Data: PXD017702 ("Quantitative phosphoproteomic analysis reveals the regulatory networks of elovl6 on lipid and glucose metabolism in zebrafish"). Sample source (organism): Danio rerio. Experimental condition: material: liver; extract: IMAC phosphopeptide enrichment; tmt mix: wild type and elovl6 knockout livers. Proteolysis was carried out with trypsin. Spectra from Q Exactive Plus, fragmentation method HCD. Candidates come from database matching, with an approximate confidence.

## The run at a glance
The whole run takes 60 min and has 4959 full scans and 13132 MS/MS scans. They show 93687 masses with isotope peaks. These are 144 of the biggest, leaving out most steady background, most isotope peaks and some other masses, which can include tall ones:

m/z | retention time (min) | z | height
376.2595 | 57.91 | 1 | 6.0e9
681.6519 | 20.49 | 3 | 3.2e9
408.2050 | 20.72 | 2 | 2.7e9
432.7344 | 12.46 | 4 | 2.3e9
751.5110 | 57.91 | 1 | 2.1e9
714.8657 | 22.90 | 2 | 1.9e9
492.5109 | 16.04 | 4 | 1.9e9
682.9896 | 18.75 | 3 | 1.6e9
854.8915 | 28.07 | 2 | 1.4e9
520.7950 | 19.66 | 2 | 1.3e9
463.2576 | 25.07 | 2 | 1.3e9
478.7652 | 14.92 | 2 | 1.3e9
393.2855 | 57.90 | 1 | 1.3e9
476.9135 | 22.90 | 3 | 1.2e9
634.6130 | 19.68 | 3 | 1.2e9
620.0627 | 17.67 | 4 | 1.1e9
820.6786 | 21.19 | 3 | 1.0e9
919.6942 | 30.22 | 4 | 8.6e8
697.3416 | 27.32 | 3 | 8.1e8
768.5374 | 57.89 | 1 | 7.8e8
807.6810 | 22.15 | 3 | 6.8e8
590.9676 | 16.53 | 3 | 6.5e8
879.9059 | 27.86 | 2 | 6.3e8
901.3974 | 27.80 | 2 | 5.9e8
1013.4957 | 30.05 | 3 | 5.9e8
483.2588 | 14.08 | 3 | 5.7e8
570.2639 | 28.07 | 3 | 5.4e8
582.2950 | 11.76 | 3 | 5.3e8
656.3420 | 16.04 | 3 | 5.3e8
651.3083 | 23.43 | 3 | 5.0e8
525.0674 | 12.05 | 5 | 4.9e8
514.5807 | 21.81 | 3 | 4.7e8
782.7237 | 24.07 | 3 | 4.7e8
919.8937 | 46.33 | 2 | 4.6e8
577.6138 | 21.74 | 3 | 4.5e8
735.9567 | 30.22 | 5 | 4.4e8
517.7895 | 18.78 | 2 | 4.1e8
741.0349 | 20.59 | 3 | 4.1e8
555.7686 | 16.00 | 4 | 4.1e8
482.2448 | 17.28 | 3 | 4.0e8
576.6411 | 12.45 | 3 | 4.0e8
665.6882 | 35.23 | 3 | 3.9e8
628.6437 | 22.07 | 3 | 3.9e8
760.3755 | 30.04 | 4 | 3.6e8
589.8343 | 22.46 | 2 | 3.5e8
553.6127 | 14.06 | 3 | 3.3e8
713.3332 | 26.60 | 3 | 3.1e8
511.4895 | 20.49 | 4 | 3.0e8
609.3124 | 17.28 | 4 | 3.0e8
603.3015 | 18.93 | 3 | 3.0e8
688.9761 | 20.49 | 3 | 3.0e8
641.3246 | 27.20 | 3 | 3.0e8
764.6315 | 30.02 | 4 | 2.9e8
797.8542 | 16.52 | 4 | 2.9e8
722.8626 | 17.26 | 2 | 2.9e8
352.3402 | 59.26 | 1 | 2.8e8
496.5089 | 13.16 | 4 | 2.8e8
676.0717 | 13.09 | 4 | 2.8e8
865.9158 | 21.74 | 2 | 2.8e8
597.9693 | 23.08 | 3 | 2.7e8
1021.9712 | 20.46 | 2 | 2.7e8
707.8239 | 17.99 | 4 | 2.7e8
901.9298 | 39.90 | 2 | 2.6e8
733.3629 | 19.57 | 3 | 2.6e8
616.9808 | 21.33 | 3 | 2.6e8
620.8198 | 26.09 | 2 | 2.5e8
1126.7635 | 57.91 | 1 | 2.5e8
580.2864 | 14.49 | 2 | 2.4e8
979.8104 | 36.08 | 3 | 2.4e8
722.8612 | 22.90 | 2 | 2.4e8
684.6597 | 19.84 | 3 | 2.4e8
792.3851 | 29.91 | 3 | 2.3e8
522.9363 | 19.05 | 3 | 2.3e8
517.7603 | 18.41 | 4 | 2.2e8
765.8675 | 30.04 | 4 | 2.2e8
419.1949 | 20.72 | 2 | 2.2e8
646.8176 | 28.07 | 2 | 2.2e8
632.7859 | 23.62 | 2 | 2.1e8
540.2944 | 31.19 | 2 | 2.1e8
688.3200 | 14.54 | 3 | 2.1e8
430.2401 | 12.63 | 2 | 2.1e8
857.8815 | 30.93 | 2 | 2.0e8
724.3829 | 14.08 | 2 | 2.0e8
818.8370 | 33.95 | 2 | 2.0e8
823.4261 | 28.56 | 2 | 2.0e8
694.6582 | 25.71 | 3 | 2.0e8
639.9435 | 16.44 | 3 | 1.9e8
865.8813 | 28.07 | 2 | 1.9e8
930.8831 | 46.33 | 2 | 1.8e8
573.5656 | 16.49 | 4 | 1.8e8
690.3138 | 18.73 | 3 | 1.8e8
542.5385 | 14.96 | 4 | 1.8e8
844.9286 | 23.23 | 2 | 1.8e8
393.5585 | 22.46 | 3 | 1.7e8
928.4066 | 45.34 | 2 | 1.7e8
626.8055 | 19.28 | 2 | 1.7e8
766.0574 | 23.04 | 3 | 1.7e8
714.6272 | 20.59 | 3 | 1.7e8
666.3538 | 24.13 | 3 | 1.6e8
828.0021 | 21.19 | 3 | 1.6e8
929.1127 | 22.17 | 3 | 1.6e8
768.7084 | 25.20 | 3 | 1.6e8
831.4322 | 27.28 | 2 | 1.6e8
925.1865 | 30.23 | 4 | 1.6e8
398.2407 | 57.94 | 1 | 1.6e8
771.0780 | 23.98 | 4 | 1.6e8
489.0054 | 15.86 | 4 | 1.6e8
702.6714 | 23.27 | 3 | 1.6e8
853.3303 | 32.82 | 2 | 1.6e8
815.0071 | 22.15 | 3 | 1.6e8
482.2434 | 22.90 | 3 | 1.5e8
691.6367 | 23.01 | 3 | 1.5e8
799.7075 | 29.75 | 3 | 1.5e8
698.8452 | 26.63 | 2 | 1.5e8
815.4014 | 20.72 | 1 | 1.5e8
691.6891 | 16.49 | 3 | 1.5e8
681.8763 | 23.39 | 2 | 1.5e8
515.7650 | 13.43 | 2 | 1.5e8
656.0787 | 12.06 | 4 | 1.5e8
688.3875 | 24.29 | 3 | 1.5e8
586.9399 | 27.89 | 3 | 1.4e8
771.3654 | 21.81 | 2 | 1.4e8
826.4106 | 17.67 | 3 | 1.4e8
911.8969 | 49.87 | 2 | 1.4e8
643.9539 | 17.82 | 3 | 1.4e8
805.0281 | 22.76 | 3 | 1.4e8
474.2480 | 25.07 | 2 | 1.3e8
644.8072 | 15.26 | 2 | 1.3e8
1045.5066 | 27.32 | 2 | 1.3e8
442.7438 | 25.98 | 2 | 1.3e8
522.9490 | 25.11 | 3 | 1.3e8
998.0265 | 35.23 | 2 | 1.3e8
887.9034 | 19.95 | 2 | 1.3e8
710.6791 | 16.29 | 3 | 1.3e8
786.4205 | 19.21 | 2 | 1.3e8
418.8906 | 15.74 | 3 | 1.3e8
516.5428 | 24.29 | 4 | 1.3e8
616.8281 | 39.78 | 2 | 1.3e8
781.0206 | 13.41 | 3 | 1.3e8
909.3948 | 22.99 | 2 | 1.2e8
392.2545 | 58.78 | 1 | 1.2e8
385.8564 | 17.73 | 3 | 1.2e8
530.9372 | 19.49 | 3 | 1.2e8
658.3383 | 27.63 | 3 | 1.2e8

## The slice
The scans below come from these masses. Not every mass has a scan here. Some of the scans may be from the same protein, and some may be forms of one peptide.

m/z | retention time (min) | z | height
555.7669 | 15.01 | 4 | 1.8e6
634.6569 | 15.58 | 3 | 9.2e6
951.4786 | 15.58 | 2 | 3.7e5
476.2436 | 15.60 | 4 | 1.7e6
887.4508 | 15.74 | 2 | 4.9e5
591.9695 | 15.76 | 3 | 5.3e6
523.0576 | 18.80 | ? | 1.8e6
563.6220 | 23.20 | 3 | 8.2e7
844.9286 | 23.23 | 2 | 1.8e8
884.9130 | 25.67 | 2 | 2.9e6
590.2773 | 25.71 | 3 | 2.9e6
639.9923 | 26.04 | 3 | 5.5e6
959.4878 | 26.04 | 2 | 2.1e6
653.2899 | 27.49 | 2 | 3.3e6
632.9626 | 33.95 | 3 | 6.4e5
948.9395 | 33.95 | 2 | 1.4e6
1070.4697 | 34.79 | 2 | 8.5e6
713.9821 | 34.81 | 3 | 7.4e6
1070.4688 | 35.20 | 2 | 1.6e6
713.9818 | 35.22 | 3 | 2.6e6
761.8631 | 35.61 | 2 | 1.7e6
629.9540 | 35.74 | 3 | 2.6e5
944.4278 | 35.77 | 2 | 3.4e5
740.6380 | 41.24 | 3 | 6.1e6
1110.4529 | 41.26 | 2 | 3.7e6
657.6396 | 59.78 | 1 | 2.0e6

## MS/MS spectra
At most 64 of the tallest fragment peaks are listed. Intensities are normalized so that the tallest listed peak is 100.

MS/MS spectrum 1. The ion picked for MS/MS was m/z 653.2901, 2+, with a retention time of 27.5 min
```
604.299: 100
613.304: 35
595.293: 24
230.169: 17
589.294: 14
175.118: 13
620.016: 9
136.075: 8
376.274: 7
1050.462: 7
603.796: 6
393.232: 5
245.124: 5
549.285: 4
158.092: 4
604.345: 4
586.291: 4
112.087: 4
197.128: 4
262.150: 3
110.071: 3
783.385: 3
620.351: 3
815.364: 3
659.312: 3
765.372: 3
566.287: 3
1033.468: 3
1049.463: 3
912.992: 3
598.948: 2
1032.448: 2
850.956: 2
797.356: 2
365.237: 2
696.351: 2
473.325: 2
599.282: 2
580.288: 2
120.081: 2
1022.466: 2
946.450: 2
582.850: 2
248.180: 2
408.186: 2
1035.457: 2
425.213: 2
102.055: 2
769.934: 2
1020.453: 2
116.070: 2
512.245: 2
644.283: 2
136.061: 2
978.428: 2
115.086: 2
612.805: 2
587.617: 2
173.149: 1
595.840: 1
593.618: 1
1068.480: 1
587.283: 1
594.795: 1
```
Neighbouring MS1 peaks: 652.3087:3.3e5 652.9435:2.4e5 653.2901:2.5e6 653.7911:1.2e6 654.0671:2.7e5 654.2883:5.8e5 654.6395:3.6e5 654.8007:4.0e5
Candidate: (+229.16)-YSS(+79.97)FSYSR, probability 65%; or (+229.16)-YS(+79.97)SFSYSR, probability 30%
The peaks do not settle the modification site.
Annotation (first sequence):
m/z 175.118: y1
m/z 262.150: y2
m/z 425.213: y3
m/z 512.245: y4
m/z 659.312: y5
m/z 393.232: b1
m/z 158.092: y1-17
m/z 245.124: y2-17
m/z 408.186: y3-17
m/z 815.364: y7-98
m/z 549.285: b3-98
m/z 696.351: b4-98
m/z 783.385: b5-98
m/z 946.450: b6-98
m/z 365.237: a1
m/z 604.299: precursor-98^2+
m/z 644.283: precursor-18^2+
m/z 112.087: immonium R-17
m/z 120.081: immonium F
m/z 136.075: immonium Y
m/z 230.169: whole tag

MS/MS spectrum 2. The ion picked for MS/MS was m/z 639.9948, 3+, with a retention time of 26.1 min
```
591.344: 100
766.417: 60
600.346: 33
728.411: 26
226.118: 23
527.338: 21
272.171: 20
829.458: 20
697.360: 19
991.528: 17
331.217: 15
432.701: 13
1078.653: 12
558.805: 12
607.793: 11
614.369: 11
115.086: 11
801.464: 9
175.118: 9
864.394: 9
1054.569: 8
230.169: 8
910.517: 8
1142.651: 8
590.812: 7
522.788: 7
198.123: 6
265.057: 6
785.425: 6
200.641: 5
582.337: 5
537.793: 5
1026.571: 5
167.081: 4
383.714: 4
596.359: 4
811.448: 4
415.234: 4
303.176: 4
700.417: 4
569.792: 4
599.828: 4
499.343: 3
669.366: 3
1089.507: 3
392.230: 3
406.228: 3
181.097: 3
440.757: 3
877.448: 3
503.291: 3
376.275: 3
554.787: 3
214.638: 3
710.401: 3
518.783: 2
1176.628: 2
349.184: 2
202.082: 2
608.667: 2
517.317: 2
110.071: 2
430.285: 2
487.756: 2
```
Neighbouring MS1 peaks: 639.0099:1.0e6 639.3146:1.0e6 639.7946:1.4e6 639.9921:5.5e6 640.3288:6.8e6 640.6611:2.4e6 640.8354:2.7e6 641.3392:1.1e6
Candidate: (+229.16)-TPVSNTPQPS(+79.97)PSLQR, probability 99%
Annotation:
m/z 175.118: y1
m/z 303.176: y2
m/z 503.291: y4
m/z 600.346: y5
m/z 864.394: y7
m/z 432.701: y7^2+
m/z 1089.507: y9
m/z 331.217: b1
m/z 527.338: b3
m/z 614.369: b4
m/z 728.411: b5
m/z 829.458: b6
m/z 1054.569: b8
m/z 582.337: y5-18
m/z 669.366: y6-98
m/z 766.417: y7-98
m/z 383.714: y7-98^2+
m/z 991.528: y9-98
m/z 596.359: b4-18
m/z 710.401: b5-18
m/z 811.448: b6-18
m/z 499.343: a3
m/z 700.417: a5
m/z 801.464: a6
m/z 1026.571: a8
m/z 198.123: int(PQ-28)
m/z 202.082: int(SN)
m/z 226.118: int(PQ)
m/z 265.057: int(PS(+79.97))
m/z 230.169: whole tag

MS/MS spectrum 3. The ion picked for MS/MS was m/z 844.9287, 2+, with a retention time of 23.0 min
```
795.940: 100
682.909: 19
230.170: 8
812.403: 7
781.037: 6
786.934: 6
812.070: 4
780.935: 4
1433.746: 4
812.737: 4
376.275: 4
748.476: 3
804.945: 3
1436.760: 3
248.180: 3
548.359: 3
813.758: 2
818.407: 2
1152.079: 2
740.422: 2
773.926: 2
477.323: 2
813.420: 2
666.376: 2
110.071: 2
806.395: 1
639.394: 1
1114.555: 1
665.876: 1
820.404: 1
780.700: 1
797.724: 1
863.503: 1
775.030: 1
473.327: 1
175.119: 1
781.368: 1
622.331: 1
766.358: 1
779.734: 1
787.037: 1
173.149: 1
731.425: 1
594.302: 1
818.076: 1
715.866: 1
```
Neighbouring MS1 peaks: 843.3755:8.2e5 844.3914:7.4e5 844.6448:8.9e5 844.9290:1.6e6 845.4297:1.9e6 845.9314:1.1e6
Candidate: (+42.01)-S(+79.97)DSGK(+229.16)DTVATK(+229.16), probability 98%
Annotation:
m/z 376.275: y1
m/z 477.323: y2
m/z 548.359: y3
m/z 748.476: y5
m/z 863.503: y6
m/z 639.394: y8^2+
m/z 682.909: y9^2+
m/z 740.422: y10^2+
m/z 731.425: y10-18^2+
m/z 1114.555: b9-98
m/z 795.940: precursor-98^2+
m/z 230.170: whole tag

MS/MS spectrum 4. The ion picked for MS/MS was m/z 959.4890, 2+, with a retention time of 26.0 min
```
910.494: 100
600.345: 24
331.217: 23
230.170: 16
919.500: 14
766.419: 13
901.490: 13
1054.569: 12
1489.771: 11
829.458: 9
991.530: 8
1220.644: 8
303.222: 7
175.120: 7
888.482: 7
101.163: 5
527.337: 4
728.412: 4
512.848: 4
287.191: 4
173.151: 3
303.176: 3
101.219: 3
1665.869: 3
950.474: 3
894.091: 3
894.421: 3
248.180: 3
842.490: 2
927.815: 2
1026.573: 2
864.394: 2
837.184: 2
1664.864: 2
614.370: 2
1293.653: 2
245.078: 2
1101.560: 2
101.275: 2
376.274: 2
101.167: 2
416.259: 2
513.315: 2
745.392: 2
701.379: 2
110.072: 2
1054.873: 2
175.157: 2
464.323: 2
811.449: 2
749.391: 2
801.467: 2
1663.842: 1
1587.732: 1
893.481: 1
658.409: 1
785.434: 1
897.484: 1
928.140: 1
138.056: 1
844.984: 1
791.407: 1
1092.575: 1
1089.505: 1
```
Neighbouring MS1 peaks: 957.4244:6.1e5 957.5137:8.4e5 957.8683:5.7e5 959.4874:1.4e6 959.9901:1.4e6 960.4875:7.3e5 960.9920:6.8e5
Same neutral mass as scan 2, in a different charge state and at about the same time. The peaks in common include that scan's b5, b6, b8, y1, y2, y5, y7 and y9.
Candidate: (+229.16)-TPVSNTPQPS(+79.97)PSLQR, probability 99%
Annotation:
m/z 175.120: y1
m/z 303.176: y2
m/z 416.259: y3
m/z 600.345: y5
m/z 864.394: y7
m/z 1089.505: y9
m/z 331.217: b1
m/z 527.337: b3
m/z 614.370: b4
m/z 728.412: b5
m/z 829.458: b6
m/z 1054.569: b8
m/z 766.419: y7-98
m/z 991.530: y9-98
m/z 1092.575: y10-98
m/z 1293.653: y12-98
m/z 1489.771: y14-98
m/z 745.392: y14-98^2+
m/z 811.449: b6-18
m/z 1220.644: b10-98
m/z 303.222: a1
m/z 801.467: a6
m/z 1026.573: a8
m/z 910.494: precursor-98^2+
m/z 950.474: precursor-18^2+
m/z 230.170: whole tag

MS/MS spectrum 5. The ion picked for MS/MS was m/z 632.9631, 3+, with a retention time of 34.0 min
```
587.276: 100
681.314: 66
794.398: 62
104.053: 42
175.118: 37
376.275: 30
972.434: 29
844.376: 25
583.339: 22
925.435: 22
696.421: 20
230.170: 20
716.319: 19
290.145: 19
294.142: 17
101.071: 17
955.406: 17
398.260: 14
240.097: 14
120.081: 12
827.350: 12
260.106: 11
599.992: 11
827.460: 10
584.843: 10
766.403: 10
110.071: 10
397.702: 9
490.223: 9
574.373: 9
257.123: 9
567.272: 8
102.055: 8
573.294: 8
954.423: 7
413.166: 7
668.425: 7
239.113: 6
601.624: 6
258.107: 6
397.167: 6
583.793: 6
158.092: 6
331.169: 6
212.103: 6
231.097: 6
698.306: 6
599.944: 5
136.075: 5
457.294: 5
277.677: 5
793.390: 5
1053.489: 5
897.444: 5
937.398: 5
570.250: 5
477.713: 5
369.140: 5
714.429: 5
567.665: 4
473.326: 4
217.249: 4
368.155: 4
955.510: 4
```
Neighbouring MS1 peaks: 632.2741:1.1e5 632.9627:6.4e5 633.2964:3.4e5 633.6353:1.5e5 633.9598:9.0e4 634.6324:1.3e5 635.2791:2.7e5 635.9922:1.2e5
Candidate: (+229.16)-S(+79.97)VANLMQQEPAEDR, probability 99%
Annotation:
m/z 175.118: y1
m/z 290.145: y2
m/z 490.223: y4
m/z 587.276: y5
m/z 294.142: y5^2+
m/z 716.319: y6
m/z 844.376: y7
m/z 972.434: y8
m/z 397.167: b1
m/z 567.272: b3
m/z 681.314: b4
m/z 794.398: b5
m/z 925.435: b6
m/z 1053.489: b7
m/z 158.092: y1-17
m/z 570.250: y5-17
m/z 698.306: y6-18
m/z 827.350: y7-17
m/z 954.423: y8-18
m/z 955.406: y8-17
m/z 477.713: y8-18^2+
m/z 398.260: b2-98
m/z 583.339: b4-98
m/z 696.421: b5-98
m/z 827.460: b6-98
m/z 766.403: a5
m/z 897.444: a6
m/z 240.097: int(QE-18)
m/z 257.123: int(QQ)
m/z 258.107: int(QE)
m/z 260.106: int(MQ)
m/z 413.166: int(PAED)
m/z 101.071: immonium Q
m/z 102.055: immonium E
m/z 104.053: immonium M
m/z 230.170: whole tag

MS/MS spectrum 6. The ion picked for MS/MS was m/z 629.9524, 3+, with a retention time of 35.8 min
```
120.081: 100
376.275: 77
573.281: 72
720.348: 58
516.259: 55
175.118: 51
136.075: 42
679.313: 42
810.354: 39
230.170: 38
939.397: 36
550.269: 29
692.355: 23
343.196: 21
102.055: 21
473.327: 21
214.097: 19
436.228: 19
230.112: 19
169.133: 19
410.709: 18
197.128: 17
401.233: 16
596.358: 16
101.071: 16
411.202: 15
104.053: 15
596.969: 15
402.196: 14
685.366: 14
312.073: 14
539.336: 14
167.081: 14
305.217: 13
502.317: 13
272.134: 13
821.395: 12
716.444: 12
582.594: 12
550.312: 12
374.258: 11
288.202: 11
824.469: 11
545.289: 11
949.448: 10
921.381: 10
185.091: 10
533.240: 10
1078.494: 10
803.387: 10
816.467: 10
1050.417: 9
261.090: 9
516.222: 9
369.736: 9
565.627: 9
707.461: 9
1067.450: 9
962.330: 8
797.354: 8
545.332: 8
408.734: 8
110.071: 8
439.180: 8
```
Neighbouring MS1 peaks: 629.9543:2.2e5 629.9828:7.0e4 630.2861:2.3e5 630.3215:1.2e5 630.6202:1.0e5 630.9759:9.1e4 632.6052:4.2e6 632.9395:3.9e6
Candidate: (+229.16)-GNN(+0.98)GFTQEMENFNR, probability 99%
Annotation:
m/z 175.118: y1
m/z 436.228: y3
m/z 550.269: y4
m/z 679.313: y5
m/z 810.354: y6
m/z 939.397: y7
m/z 1067.450: y8
m/z 401.233: b2
m/z 516.259: b3
m/z 573.281: b4
m/z 720.348: b5
m/z 821.395: b6
m/z 949.448: b7
m/z 1078.494: b8
m/z 272.134: y2-17
m/z 533.240: y4-17
m/z 921.381: y7-18
m/z 1050.417: y8-17
m/z 803.387: b6-18
m/z 545.289: a4
m/z 692.355: a5
m/z 230.112: int(TQ)
m/z 261.090: int(EM)
m/z 101.071: immonium Q
m/z 102.055: immonium E
m/z 104.053: immonium M
m/z 120.081: immonium F
m/z 230.170: whole tag

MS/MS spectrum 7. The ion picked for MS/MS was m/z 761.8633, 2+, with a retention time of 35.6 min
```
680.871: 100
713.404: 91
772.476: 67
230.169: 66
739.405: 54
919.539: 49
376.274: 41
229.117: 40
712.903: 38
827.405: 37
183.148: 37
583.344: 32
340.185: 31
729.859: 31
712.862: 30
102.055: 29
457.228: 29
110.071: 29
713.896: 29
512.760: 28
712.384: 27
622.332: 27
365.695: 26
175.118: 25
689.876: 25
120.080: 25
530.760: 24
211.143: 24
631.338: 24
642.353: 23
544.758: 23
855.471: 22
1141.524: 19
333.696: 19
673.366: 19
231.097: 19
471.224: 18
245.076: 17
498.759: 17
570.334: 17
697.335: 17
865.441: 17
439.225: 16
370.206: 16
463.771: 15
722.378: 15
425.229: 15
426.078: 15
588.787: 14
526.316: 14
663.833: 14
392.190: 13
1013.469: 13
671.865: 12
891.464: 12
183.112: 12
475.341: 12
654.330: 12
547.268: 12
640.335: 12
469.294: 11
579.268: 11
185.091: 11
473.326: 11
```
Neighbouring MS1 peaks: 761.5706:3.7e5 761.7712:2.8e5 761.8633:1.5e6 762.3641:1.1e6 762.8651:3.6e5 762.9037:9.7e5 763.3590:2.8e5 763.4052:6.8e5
Candidate: no reliable match

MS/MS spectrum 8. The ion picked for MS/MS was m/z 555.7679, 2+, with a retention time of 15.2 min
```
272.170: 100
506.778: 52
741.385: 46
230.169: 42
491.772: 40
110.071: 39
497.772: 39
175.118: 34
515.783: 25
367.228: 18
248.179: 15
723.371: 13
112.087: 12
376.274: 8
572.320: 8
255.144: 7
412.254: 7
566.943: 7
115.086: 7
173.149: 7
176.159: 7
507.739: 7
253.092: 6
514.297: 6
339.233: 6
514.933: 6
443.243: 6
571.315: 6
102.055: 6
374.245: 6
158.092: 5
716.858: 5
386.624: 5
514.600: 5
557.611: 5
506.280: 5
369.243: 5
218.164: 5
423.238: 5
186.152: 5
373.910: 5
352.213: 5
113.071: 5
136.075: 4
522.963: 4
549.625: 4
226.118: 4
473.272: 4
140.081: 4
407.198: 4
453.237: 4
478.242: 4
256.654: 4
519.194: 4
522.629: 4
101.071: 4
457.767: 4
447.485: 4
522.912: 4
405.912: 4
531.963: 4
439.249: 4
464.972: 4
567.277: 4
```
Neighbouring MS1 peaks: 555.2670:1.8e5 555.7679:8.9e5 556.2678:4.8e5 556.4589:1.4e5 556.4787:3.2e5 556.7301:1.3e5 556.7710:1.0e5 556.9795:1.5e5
Candidate: (+229.16)-HFGST(+79.97)PR, probability 45%; or (+229.16)-HFGS(+79.97)TPR, probability 5%; or something unlisted, probability 50%
The peaks do not settle the modification site.
Annotation (first sequence):
m/z 175.118: y1
m/z 272.170: y2
m/z 367.228: b1
m/z 514.297: b2
m/z 571.315: b3
m/z 158.092: y1-17
m/z 255.144: y2-17
m/z 741.385: b5-98
m/z 339.233: a1
m/z 506.778: precursor-98^2+
m/z 110.071: immonium H
m/z 112.087: immonium R-17
m/z 230.169: whole tag

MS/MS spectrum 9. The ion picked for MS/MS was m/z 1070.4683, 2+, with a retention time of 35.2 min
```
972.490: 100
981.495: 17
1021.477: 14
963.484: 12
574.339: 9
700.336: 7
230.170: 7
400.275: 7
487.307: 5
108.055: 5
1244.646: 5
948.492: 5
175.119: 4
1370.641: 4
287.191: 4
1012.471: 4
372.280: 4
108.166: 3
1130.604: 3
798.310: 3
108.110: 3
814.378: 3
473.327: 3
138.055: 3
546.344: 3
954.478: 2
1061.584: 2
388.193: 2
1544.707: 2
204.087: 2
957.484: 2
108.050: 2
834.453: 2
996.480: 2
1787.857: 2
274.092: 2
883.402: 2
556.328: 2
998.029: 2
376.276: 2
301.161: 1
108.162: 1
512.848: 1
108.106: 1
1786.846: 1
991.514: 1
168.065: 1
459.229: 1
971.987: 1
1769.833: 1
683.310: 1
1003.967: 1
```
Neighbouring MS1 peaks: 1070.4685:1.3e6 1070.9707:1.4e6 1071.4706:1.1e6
Candidate: (+229.16)-GISSPYNLS(+79.97)NPGSASGS(+79.97)R, probability 80%; or (+229.16)-GISSPYNLS(+79.97)NPGSAS(+79.97)GSR, probability 20%
The peaks do not settle the modification site.
Annotation (first sequence):
m/z 175.119: y1
m/z 798.310: y8
m/z 287.191: b1
m/z 400.275: b2
m/z 487.307: b3
m/z 574.339: b4
m/z 834.453: b6
m/z 948.492: b7
m/z 1061.584: b8
m/z 301.161: y3-98
m/z 388.193: y4-98
m/z 459.229: y5-98
m/z 700.336: y8-98
m/z 814.378: y9-98
m/z 556.328: b4-18
m/z 1130.604: b9-98
m/z 1244.646: b10-98
m/z 372.280: a2
m/z 546.344: a4
m/z 1021.477: precursor-98^2+
m/z 230.170: whole tag

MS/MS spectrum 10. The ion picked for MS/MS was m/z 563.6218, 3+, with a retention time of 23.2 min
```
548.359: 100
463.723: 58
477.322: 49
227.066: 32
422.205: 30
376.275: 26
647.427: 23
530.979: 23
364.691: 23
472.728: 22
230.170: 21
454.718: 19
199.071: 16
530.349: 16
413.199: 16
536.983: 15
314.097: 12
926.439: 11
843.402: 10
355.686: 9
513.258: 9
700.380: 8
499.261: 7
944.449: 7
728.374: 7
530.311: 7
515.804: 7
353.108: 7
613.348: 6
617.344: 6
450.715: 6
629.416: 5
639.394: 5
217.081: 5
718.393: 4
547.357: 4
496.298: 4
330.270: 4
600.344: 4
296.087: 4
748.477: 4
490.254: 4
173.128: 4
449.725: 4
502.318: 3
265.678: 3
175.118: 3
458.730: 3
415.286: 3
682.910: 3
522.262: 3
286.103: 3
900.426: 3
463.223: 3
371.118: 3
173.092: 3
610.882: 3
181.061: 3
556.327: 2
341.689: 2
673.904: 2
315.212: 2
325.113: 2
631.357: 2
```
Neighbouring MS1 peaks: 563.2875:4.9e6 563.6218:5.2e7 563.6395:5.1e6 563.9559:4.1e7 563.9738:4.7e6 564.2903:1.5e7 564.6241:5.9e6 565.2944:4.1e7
Same neutral mass as scan 3, at another charge and at about the same time. The peaks in common include scan 3's y1, y2, y3, y5, y8^2+ and y9^2+.
Candidate: (+42.01)-S(+79.97)DSGK(+229.16)DTVATK(+229.16), probability 85%; or (+42.01)-SDS(+79.97)GK(+229.16)DTVATK(+229.16), probability 10%
The peaks do not settle the modification site.
Annotation (first sequence):
m/z 376.275: y1
m/z 477.322: y2
m/z 548.359: y3
m/z 647.427: y4
m/z 748.477: y5
m/z 610.882: y7^2+
m/z 639.394: y8^2+
m/z 682.910: y9^2+
m/z 530.349: y3-18
m/z 265.678: y3-18^2+
m/z 629.416: y4-18
m/z 315.212: y4-18^2+
m/z 673.904: y9-18^2+
m/z 227.066: b2-98
m/z 314.097: b3-98
m/z 371.118: b4-98
m/z 728.374: b5-98
m/z 364.691: b5-98^2+
m/z 843.402: b6-98
m/z 422.205: b6-98^2+
m/z 944.449: b7-98
m/z 472.728: b7-98^2+
m/z 522.262: b8-98^2+
m/z 173.092: int(AT)
m/z 199.071: int(DT-18)
m/z 217.081: int(DT)
m/z 415.286: int(GK(+229.16))
m/z 502.318: int(SGK(+229.16))
m/z 530.311: int(GK(+229.16)D)
m/z 617.344: int(DSGK(+229.16))
m/z 631.357: int(GK(+229.16)DT)
m/z 230.170: whole tag

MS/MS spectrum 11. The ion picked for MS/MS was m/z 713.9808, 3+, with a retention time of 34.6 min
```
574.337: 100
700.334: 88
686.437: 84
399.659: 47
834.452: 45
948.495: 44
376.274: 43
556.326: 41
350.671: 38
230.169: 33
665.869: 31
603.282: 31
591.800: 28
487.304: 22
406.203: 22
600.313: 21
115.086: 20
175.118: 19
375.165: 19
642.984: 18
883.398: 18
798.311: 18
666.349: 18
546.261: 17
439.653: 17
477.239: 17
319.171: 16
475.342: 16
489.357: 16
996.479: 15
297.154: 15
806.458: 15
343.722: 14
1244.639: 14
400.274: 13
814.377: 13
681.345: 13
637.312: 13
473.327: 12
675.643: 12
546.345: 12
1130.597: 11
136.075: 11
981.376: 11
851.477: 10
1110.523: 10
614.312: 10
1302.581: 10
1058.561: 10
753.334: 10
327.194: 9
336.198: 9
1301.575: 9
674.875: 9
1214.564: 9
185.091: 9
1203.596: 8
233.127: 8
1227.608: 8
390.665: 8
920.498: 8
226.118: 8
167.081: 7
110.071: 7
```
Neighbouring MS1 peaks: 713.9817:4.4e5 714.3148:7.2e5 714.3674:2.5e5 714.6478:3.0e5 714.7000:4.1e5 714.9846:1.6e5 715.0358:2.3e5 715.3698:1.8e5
Candidate: (+229.16)-GISSPYNLS(+79.97)NPGS(+79.97)ASGSR, probability 99%
Annotation:
m/z 175.118: y1
m/z 319.171: y3
m/z 406.203: y4
m/z 477.239: y5
m/z 798.311: y8
m/z 399.659: y8^2+
m/z 400.274: b2
m/z 487.304: b3
m/z 574.337: b4
m/z 834.452: b6
m/z 948.495: b7
m/z 546.261: y6-98
m/z 603.282: y7-98
m/z 700.334: y8-98
m/z 350.671: y8-98^2+
m/z 814.377: y9-98
m/z 981.376: y10-98
m/z 556.326: b4-18
m/z 1130.597: b9-98
m/z 1244.639: b10-98
m/z 546.345: a4
m/z 806.458: a6
m/z 920.498: a7
m/z 167.081: int(SP-18)
m/z 185.091: int(SP)
m/z 375.165: int(PYN)
m/z 136.075: immonium Y
m/z 230.169: whole tag

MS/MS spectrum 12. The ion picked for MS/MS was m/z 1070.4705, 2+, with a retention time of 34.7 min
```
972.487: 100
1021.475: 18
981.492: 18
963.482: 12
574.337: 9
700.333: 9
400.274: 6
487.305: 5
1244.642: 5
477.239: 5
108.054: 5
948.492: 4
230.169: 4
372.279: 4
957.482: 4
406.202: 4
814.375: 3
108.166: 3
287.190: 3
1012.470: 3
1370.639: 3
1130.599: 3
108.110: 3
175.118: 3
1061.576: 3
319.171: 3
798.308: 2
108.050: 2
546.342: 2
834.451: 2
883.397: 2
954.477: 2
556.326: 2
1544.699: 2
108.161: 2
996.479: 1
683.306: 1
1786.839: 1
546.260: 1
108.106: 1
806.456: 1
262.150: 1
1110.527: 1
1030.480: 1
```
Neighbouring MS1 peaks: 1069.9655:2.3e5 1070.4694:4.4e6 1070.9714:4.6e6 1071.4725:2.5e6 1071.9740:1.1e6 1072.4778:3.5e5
The same neutral mass as scan 11, in a different charge state and at about the same time. The peaks in common include that scan's b4, b6, b7, y1, y3, y4, y5 and y8.
Candidate: (+229.16)-GISSPYNLS(+79.97)NPGS(+79.97)ASGSR, probability 99%
Annotation:
m/z 175.118: y1
m/z 262.150: y2
m/z 319.171: y3
m/z 406.202: y4
m/z 477.239: y5
m/z 798.308: y8
m/z 287.190: b1
m/z 400.274: b2
m/z 487.305: b3
m/z 574.337: b4
m/z 834.451: b6
m/z 948.492: b7
m/z 1061.576: b8
m/z 546.260: y6-98
m/z 700.333: y8-98
m/z 814.375: y9-98
m/z 556.326: b4-18
m/z 1130.599: b9-98
m/z 1244.642: b10-98
m/z 372.279: a2
m/z 546.342: a4
m/z 806.456: a6
m/z 1021.475: precursor-98^2+
m/z 230.169: whole tag

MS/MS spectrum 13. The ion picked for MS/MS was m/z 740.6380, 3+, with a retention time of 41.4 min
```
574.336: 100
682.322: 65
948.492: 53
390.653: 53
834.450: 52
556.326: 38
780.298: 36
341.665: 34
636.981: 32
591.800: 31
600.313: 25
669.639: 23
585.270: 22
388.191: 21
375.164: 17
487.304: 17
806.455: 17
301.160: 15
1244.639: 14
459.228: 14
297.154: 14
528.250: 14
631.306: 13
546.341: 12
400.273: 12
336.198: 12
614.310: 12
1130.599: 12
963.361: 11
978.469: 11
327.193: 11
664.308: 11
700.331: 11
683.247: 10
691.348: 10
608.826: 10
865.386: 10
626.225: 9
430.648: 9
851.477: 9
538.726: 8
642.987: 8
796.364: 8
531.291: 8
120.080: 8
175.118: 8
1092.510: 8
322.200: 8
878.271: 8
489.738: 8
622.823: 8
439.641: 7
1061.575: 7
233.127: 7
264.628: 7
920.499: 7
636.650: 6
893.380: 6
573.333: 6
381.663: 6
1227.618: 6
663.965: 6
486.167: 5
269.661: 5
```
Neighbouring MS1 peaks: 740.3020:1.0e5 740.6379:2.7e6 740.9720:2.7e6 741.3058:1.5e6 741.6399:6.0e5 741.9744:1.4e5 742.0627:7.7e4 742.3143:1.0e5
Relative to scan 12, the neutral mass is about 79.97 Da heavier. Recurring here: that scan's b2, b3, b4, b6, b7, b8 and y1. Shifted by that mass: that scan's y4 to 486.167, y8 to 878.271.
Candidate: (+229.16)-GISSPYNLS(+79.97)NPGS(+79.97)ASGS(+79.97)R, probability 90%; or (+229.16)-GISSPYNLS(+79.97)NPGS(+79.97)AS(+79.97)GSR, probability 5%
The peaks do not settle the modification site.
Annotation (first sequence):
m/z 175.118: y1
m/z 486.167: y4
m/z 878.271: y8
m/z 439.641: y8^2+
m/z 400.273: b2
m/z 487.304: b3
m/z 574.336: b4
m/z 834.450: b6
m/z 948.492: b7
m/z 1061.575: b8
m/z 301.160: y3-98
m/z 388.191: y4-98
m/z 459.228: y5-98
m/z 626.225: y6-98
m/z 683.247: y7-98
m/z 780.298: y8-98
m/z 390.653: y8-98^2+
m/z 556.326: b4-18
m/z 1130.599: b9-98
m/z 1244.639: b10-98
m/z 546.341: a4
m/z 806.455: a6
m/z 920.499: a7
m/z 375.164: int(PYN)

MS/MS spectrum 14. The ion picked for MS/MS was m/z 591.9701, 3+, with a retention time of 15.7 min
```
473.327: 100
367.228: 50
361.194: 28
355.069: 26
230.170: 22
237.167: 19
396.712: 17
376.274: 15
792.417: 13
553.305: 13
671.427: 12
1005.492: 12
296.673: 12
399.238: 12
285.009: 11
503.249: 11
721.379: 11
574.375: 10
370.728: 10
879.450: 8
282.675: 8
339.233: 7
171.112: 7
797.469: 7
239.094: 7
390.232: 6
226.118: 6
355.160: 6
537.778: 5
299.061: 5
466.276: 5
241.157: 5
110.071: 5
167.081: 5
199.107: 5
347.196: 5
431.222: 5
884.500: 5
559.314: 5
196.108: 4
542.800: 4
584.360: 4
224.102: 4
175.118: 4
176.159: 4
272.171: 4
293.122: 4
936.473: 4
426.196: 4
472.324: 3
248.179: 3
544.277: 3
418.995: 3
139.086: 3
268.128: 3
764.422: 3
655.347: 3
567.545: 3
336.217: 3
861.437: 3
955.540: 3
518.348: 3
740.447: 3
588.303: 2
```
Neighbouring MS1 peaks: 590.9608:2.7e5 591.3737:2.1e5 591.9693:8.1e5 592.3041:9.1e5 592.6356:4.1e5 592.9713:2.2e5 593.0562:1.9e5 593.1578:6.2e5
Candidate: (+229.16)-HPQEASGS(+79.97)PTPK(+229.16), probability 99%
Annotation:
m/z 376.274: y1
m/z 473.327: y2
m/z 237.167: y2^2+
m/z 574.375: y3
m/z 671.427: y4
m/z 336.217: y4^2+
m/z 367.228: b1
m/z 296.673: b3^2+
m/z 721.379: b4
m/z 361.194: b4^2+
m/z 792.417: b5
m/z 396.712: b5^2+
m/z 879.450: b6
m/z 936.473: b7
m/z 740.447: y5-98
m/z 370.728: y5-98^2+
m/z 797.469: y6-98
m/z 399.238: y6-98^2+
m/z 884.500: y7-98
m/z 955.540: y8-98
m/z 655.347: y11-98^2+
m/z 861.437: b6-18
m/z 431.222: b6-18^2+
m/z 1005.492: b8-98
m/z 503.249: b8-98^2+
m/z 339.233: a1
m/z 764.422: a5
m/z 559.314: precursor-98^3+
m/z 171.112: int(PT-28)
m/z 199.107: int(PT)
m/z 226.118: int(PQ)
m/z 355.160: int(PQE)
m/z 426.196: int(PQEA)
m/z 110.071: immonium H
m/z 230.170: whole tag

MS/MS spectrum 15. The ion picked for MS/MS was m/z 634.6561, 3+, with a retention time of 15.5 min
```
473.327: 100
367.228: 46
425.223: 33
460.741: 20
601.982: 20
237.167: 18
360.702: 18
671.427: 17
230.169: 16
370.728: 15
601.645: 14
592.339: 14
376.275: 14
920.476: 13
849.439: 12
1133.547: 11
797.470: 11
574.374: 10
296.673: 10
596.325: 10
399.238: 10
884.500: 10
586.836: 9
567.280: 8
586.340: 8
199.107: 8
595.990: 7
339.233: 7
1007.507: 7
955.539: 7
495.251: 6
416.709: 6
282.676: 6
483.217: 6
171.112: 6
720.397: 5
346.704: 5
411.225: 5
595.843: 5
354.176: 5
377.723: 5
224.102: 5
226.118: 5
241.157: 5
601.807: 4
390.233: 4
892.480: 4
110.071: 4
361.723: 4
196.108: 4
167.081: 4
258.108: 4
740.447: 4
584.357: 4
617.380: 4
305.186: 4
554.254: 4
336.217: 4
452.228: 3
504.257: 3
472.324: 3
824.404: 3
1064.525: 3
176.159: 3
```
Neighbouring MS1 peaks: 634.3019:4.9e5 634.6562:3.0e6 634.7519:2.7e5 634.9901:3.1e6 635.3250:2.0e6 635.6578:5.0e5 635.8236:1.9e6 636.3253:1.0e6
Candidate: (+229.16)-HPQQEASGS(+79.97)PTPK(+229.16), probability 99%
Annotation:
m/z 376.275: y1
m/z 473.327: y2
m/z 237.167: y2^2+
m/z 574.374: y3
m/z 671.427: y4
m/z 336.217: y4^2+
m/z 367.228: b1
m/z 592.339: b3
m/z 296.673: b3^2+
m/z 720.397: b4
m/z 360.702: b4^2+
m/z 849.439: b5
m/z 425.223: b5^2+
m/z 920.476: b6
m/z 460.741: b6^2+
m/z 1007.507: b7
m/z 504.257: b7^2+
m/z 1064.525: b8
m/z 740.447: y5-98
m/z 370.728: y5-98^2+
m/z 797.470: y6-98
m/z 399.238: y6-98^2+
m/z 884.500: y7-98
m/z 955.539: y8-98
m/z 416.709: b5-17^2+
m/z 452.228: b6-17^2+
m/z 495.251: b7-18^2+
m/z 1133.547: b9-98
m/z 567.280: b9-98^2+
m/z 339.233: a1
m/z 892.480: a6
m/z 171.112: int(PT-28)
m/z 199.107: int(PT)
m/z 226.118: int(PQ)
m/z 258.108: int(QE)
m/z 354.176: int(PQQ)
m/z 483.217: int(PQQE)
m/z 554.254: int(PQQEA)
m/z 110.071: immonium H
m/z 230.169: whole tag

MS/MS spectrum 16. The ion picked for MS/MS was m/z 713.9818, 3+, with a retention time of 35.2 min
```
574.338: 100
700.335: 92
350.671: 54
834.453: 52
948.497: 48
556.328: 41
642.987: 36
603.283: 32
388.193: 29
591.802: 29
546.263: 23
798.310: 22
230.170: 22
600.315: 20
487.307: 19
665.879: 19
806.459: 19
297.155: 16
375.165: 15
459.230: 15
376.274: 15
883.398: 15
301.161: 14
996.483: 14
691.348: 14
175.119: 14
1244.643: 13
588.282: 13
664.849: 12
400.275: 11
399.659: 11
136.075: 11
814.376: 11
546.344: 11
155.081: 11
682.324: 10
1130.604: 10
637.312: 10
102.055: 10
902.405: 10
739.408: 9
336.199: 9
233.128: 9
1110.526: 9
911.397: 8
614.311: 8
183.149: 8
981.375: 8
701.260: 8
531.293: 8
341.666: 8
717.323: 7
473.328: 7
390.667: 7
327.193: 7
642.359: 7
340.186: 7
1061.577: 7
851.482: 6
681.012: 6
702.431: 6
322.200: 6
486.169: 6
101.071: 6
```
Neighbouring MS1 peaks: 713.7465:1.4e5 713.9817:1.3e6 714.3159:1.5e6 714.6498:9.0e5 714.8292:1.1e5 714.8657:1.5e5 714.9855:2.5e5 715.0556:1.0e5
Same neutral mass as scan 12, at another charge and at about the same time. A modification may sit on another residue here, which would move the fragments between the two sites. Shared peaks include scan 12's b2, b3, b4, b6, b7, b8, y1 and y8.
Candidate: (+229.16)-GISSPYNLS(+79.97)NPGSASGS(+79.97)R, probability 95%; or (+229.16)-GISSPYNLS(+79.97)NPGSAS(+79.97)GSR, probability 5%
The peaks do not settle the modification site.
Annotation (first sequence):
m/z 175.119: y1
m/z 486.169: y4
m/z 701.260: y7
m/z 798.310: y8
m/z 399.659: y8^2+
m/z 400.275: b2
m/z 487.307: b3
m/z 574.338: b4
m/z 834.453: b6
m/z 948.497: b7
m/z 1061.577: b8
m/z 301.161: y3-98
m/z 388.193: y4-98
m/z 459.230: y5-98
m/z 546.263: y6-98
m/z 603.283: y7-98
m/z 700.335: y8-98
m/z 350.671: y8-98^2+
m/z 814.376: y9-98
m/z 981.375: y10-98
m/z 556.328: b4-18
m/z 1130.604: b9-98
m/z 1244.643: b10-98
m/z 546.344: a4
m/z 806.459: a6
m/z 155.081: int(PG)
m/z 375.165: int(PYN)
m/z 136.075: immonium Y
m/z 230.170: whole tag

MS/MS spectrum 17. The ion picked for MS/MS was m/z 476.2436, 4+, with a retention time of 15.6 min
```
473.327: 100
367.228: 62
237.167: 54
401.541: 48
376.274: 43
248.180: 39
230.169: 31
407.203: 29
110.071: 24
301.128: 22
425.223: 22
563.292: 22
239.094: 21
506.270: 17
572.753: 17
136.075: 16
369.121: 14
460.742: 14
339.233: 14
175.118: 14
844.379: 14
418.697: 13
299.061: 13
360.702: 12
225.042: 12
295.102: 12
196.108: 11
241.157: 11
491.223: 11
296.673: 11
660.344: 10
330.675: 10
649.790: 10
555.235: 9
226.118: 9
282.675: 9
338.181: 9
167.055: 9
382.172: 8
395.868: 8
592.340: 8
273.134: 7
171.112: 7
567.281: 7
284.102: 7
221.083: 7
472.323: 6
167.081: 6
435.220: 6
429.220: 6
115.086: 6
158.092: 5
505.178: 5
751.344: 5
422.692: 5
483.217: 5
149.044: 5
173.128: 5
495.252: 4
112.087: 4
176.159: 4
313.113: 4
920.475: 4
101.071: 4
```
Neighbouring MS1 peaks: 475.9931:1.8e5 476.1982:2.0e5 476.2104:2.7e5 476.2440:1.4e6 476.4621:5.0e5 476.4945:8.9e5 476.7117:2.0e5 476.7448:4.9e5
Same neutral mass as scan 15, at another charge and at about the same time. A modification may sit on another residue here, which would move the fragments between the two sites. The peaks in common include scan 15's b3^2+, b4^2+, b5^2+, b6, b6^2+, y1, y2 and y2^2+.
Candidate: (+229.16)-HPQQEAS(+79.97)GSPTPK(+229.16), probability 80%; or (+229.16)-HPQQEASGS(+79.97)PTPK(+229.16), probability 15%
The peaks do not settle the modification site.
Annotation (first sequence):
m/z 376.274: y1
m/z 473.327: y2
m/z 237.167: y2^2+
m/z 367.228: b1
m/z 592.340: b3
m/z 296.673: b3^2+
m/z 360.702: b4^2+
m/z 425.223: b5^2+
m/z 920.475: b6
m/z 460.742: b6^2+
m/z 572.753: b8^2+
m/z 495.252: b7-98^2+
m/z 567.281: b9-98^2+
m/z 339.233: a1
m/z 226.118: int(PQ)
m/z 483.217: int(PQQE)
m/z 101.071: immonium Q
m/z 110.071: immonium H
m/z 230.169: whole tag

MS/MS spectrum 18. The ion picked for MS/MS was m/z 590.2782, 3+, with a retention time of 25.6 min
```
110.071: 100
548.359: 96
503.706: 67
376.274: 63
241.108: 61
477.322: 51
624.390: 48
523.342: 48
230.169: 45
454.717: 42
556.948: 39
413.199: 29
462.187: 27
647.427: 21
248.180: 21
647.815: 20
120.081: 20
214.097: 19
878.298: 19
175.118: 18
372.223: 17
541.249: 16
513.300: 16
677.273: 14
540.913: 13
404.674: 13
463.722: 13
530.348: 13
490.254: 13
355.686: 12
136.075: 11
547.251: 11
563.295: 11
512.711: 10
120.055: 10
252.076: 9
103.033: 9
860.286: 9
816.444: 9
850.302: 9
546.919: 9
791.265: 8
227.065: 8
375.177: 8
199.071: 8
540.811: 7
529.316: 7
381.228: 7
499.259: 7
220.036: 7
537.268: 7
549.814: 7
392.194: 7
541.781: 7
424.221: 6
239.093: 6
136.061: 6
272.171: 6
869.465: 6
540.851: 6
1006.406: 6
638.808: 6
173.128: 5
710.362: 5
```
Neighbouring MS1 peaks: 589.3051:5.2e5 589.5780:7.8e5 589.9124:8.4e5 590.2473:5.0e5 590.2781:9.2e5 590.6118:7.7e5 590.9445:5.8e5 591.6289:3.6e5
Relative to scan 10, the neutral mass is about 79.97 Da heavier. The peaks in common include that scan's y1, y2, y3 and y4.
Candidate: (+42.01)-S(+79.97)DS(+79.97)GK(+229.16)DTVATK(+229.16), probability 98%
Annotation:
m/z 376.274: y1
m/z 477.322: y2
m/z 548.359: y3
m/z 647.427: y4
m/z 530.348: y3-18
m/z 227.065: b2-98
m/z 404.674: b5-98^2+
m/z 462.187: b6-98^2+
m/z 512.711: b7-98^2+
m/z 230.169: whole tag

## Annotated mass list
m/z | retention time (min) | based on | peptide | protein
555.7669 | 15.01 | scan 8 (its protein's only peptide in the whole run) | (+229.16)-HFGST(+79.97)PR (only a guess) | dhx38, if the peptide is right (rests on one peptide)
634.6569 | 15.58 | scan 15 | (+229.16)-HPQQEASGS(+79.97)PTPK(+229.16) | hmga1a
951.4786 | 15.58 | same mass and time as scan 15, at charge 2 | (+229.16)-HPQQEASGS(+79.97)PTPK(+229.16) | hmga1a
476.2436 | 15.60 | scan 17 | (+229.16)-HPQQEAS(+79.97)GSPTPK(+229.16) (site uncertain) | hmga1a
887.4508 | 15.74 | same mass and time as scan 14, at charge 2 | (+229.16)-HPQEASGS(+79.97)PTPK(+229.16) | a variant or close relative of hmga1a
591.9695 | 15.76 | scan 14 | (+229.16)-HPQEASGS(+79.97)PTPK(+229.16) | a variant or close relative of hmga1a
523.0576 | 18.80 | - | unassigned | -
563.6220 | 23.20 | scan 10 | (+42.01)-S(+79.97)DSGK(+229.16)DTVATK(+229.16) (site uncertain) | hmga1a
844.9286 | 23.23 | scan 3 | (+42.01)-S(+79.97)DSGK(+229.16)DTVATK(+229.16) | hmga1a
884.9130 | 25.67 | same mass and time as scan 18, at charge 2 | (+42.01)-S(+79.97)DS(+79.97)GK(+229.16)DTVATK(+229.16) | hmga1a
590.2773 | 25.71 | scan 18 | (+42.01)-S(+79.97)DS(+79.97)GK(+229.16)DTVATK(+229.16) | hmga1a
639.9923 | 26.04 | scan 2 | (+229.16)-TPVSNTPQPS(+79.97)PSLQR | baiap2l1b
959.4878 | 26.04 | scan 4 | (+229.16)-TPVSNTPQPS(+79.97)PSLQR | baiap2l1b
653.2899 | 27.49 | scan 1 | (+229.16)-YSS(+79.97)FSYSR (site uncertain) | dspb
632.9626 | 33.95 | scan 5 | (+229.16)-S(+79.97)VANLMQQEPAEDR | baiap2l1b
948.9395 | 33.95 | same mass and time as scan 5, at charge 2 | (+229.16)-S(+79.97)VANLMQQEPAEDR | baiap2l1b
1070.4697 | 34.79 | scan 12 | (+229.16)-GISSPYNLS(+79.97)NPGS(+79.97)ASGSR | dspb
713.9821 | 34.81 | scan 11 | (+229.16)-GISSPYNLS(+79.97)NPGS(+79.97)ASGSR | dspb
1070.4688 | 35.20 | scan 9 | (+229.16)-GISSPYNLS(+79.97)NPGSASGS(+79.97)R (site uncertain) | dspb
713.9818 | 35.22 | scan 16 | (+229.16)-GISSPYNLS(+79.97)NPGSASGS(+79.97)R (site uncertain) | dspb
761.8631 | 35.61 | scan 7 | unassigned | -
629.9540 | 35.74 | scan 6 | (+229.16)-GNN(+0.98)GFTQEMENFNR | dspb
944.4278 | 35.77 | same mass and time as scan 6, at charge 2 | (+229.16)-GNN(+0.98)GFTQEMENFNR | dspb
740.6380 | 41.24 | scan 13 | (+229.16)-GISSPYNLS(+79.97)NPGS(+79.97)ASGS(+79.97)R (site uncertain) | dspb
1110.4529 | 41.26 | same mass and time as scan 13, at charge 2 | (+229.16)-GISSPYNLS(+79.97)NPGS(+79.97)ASGS(+79.97)R (site uncertain) | dspb
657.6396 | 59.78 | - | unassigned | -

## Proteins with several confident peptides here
- Scans 1, 6, 9, 11, 12, 13 and 16: 3 peptides of Desmoplakin-B isoform X1 (dspb, A0AC58I232). These scans cover residues 42-55, 2663-2680 and 2700-2707 of its 2716 residues.
- Scans 2, 4 and 5: 2 peptides of BAR/IMD domain-containing adapter protein 2-like 1 (baiap2l1b, A0A8M3AYE5). These scans cover residues 247-261 and 403-416 of its 485 residues.
- Scans 3, 10, 14, 15, 17 and 18: 3 peptides of High mobility group protein HMG-I/HMG-Y (hmga1a, Q6NV11) or of its close relatives.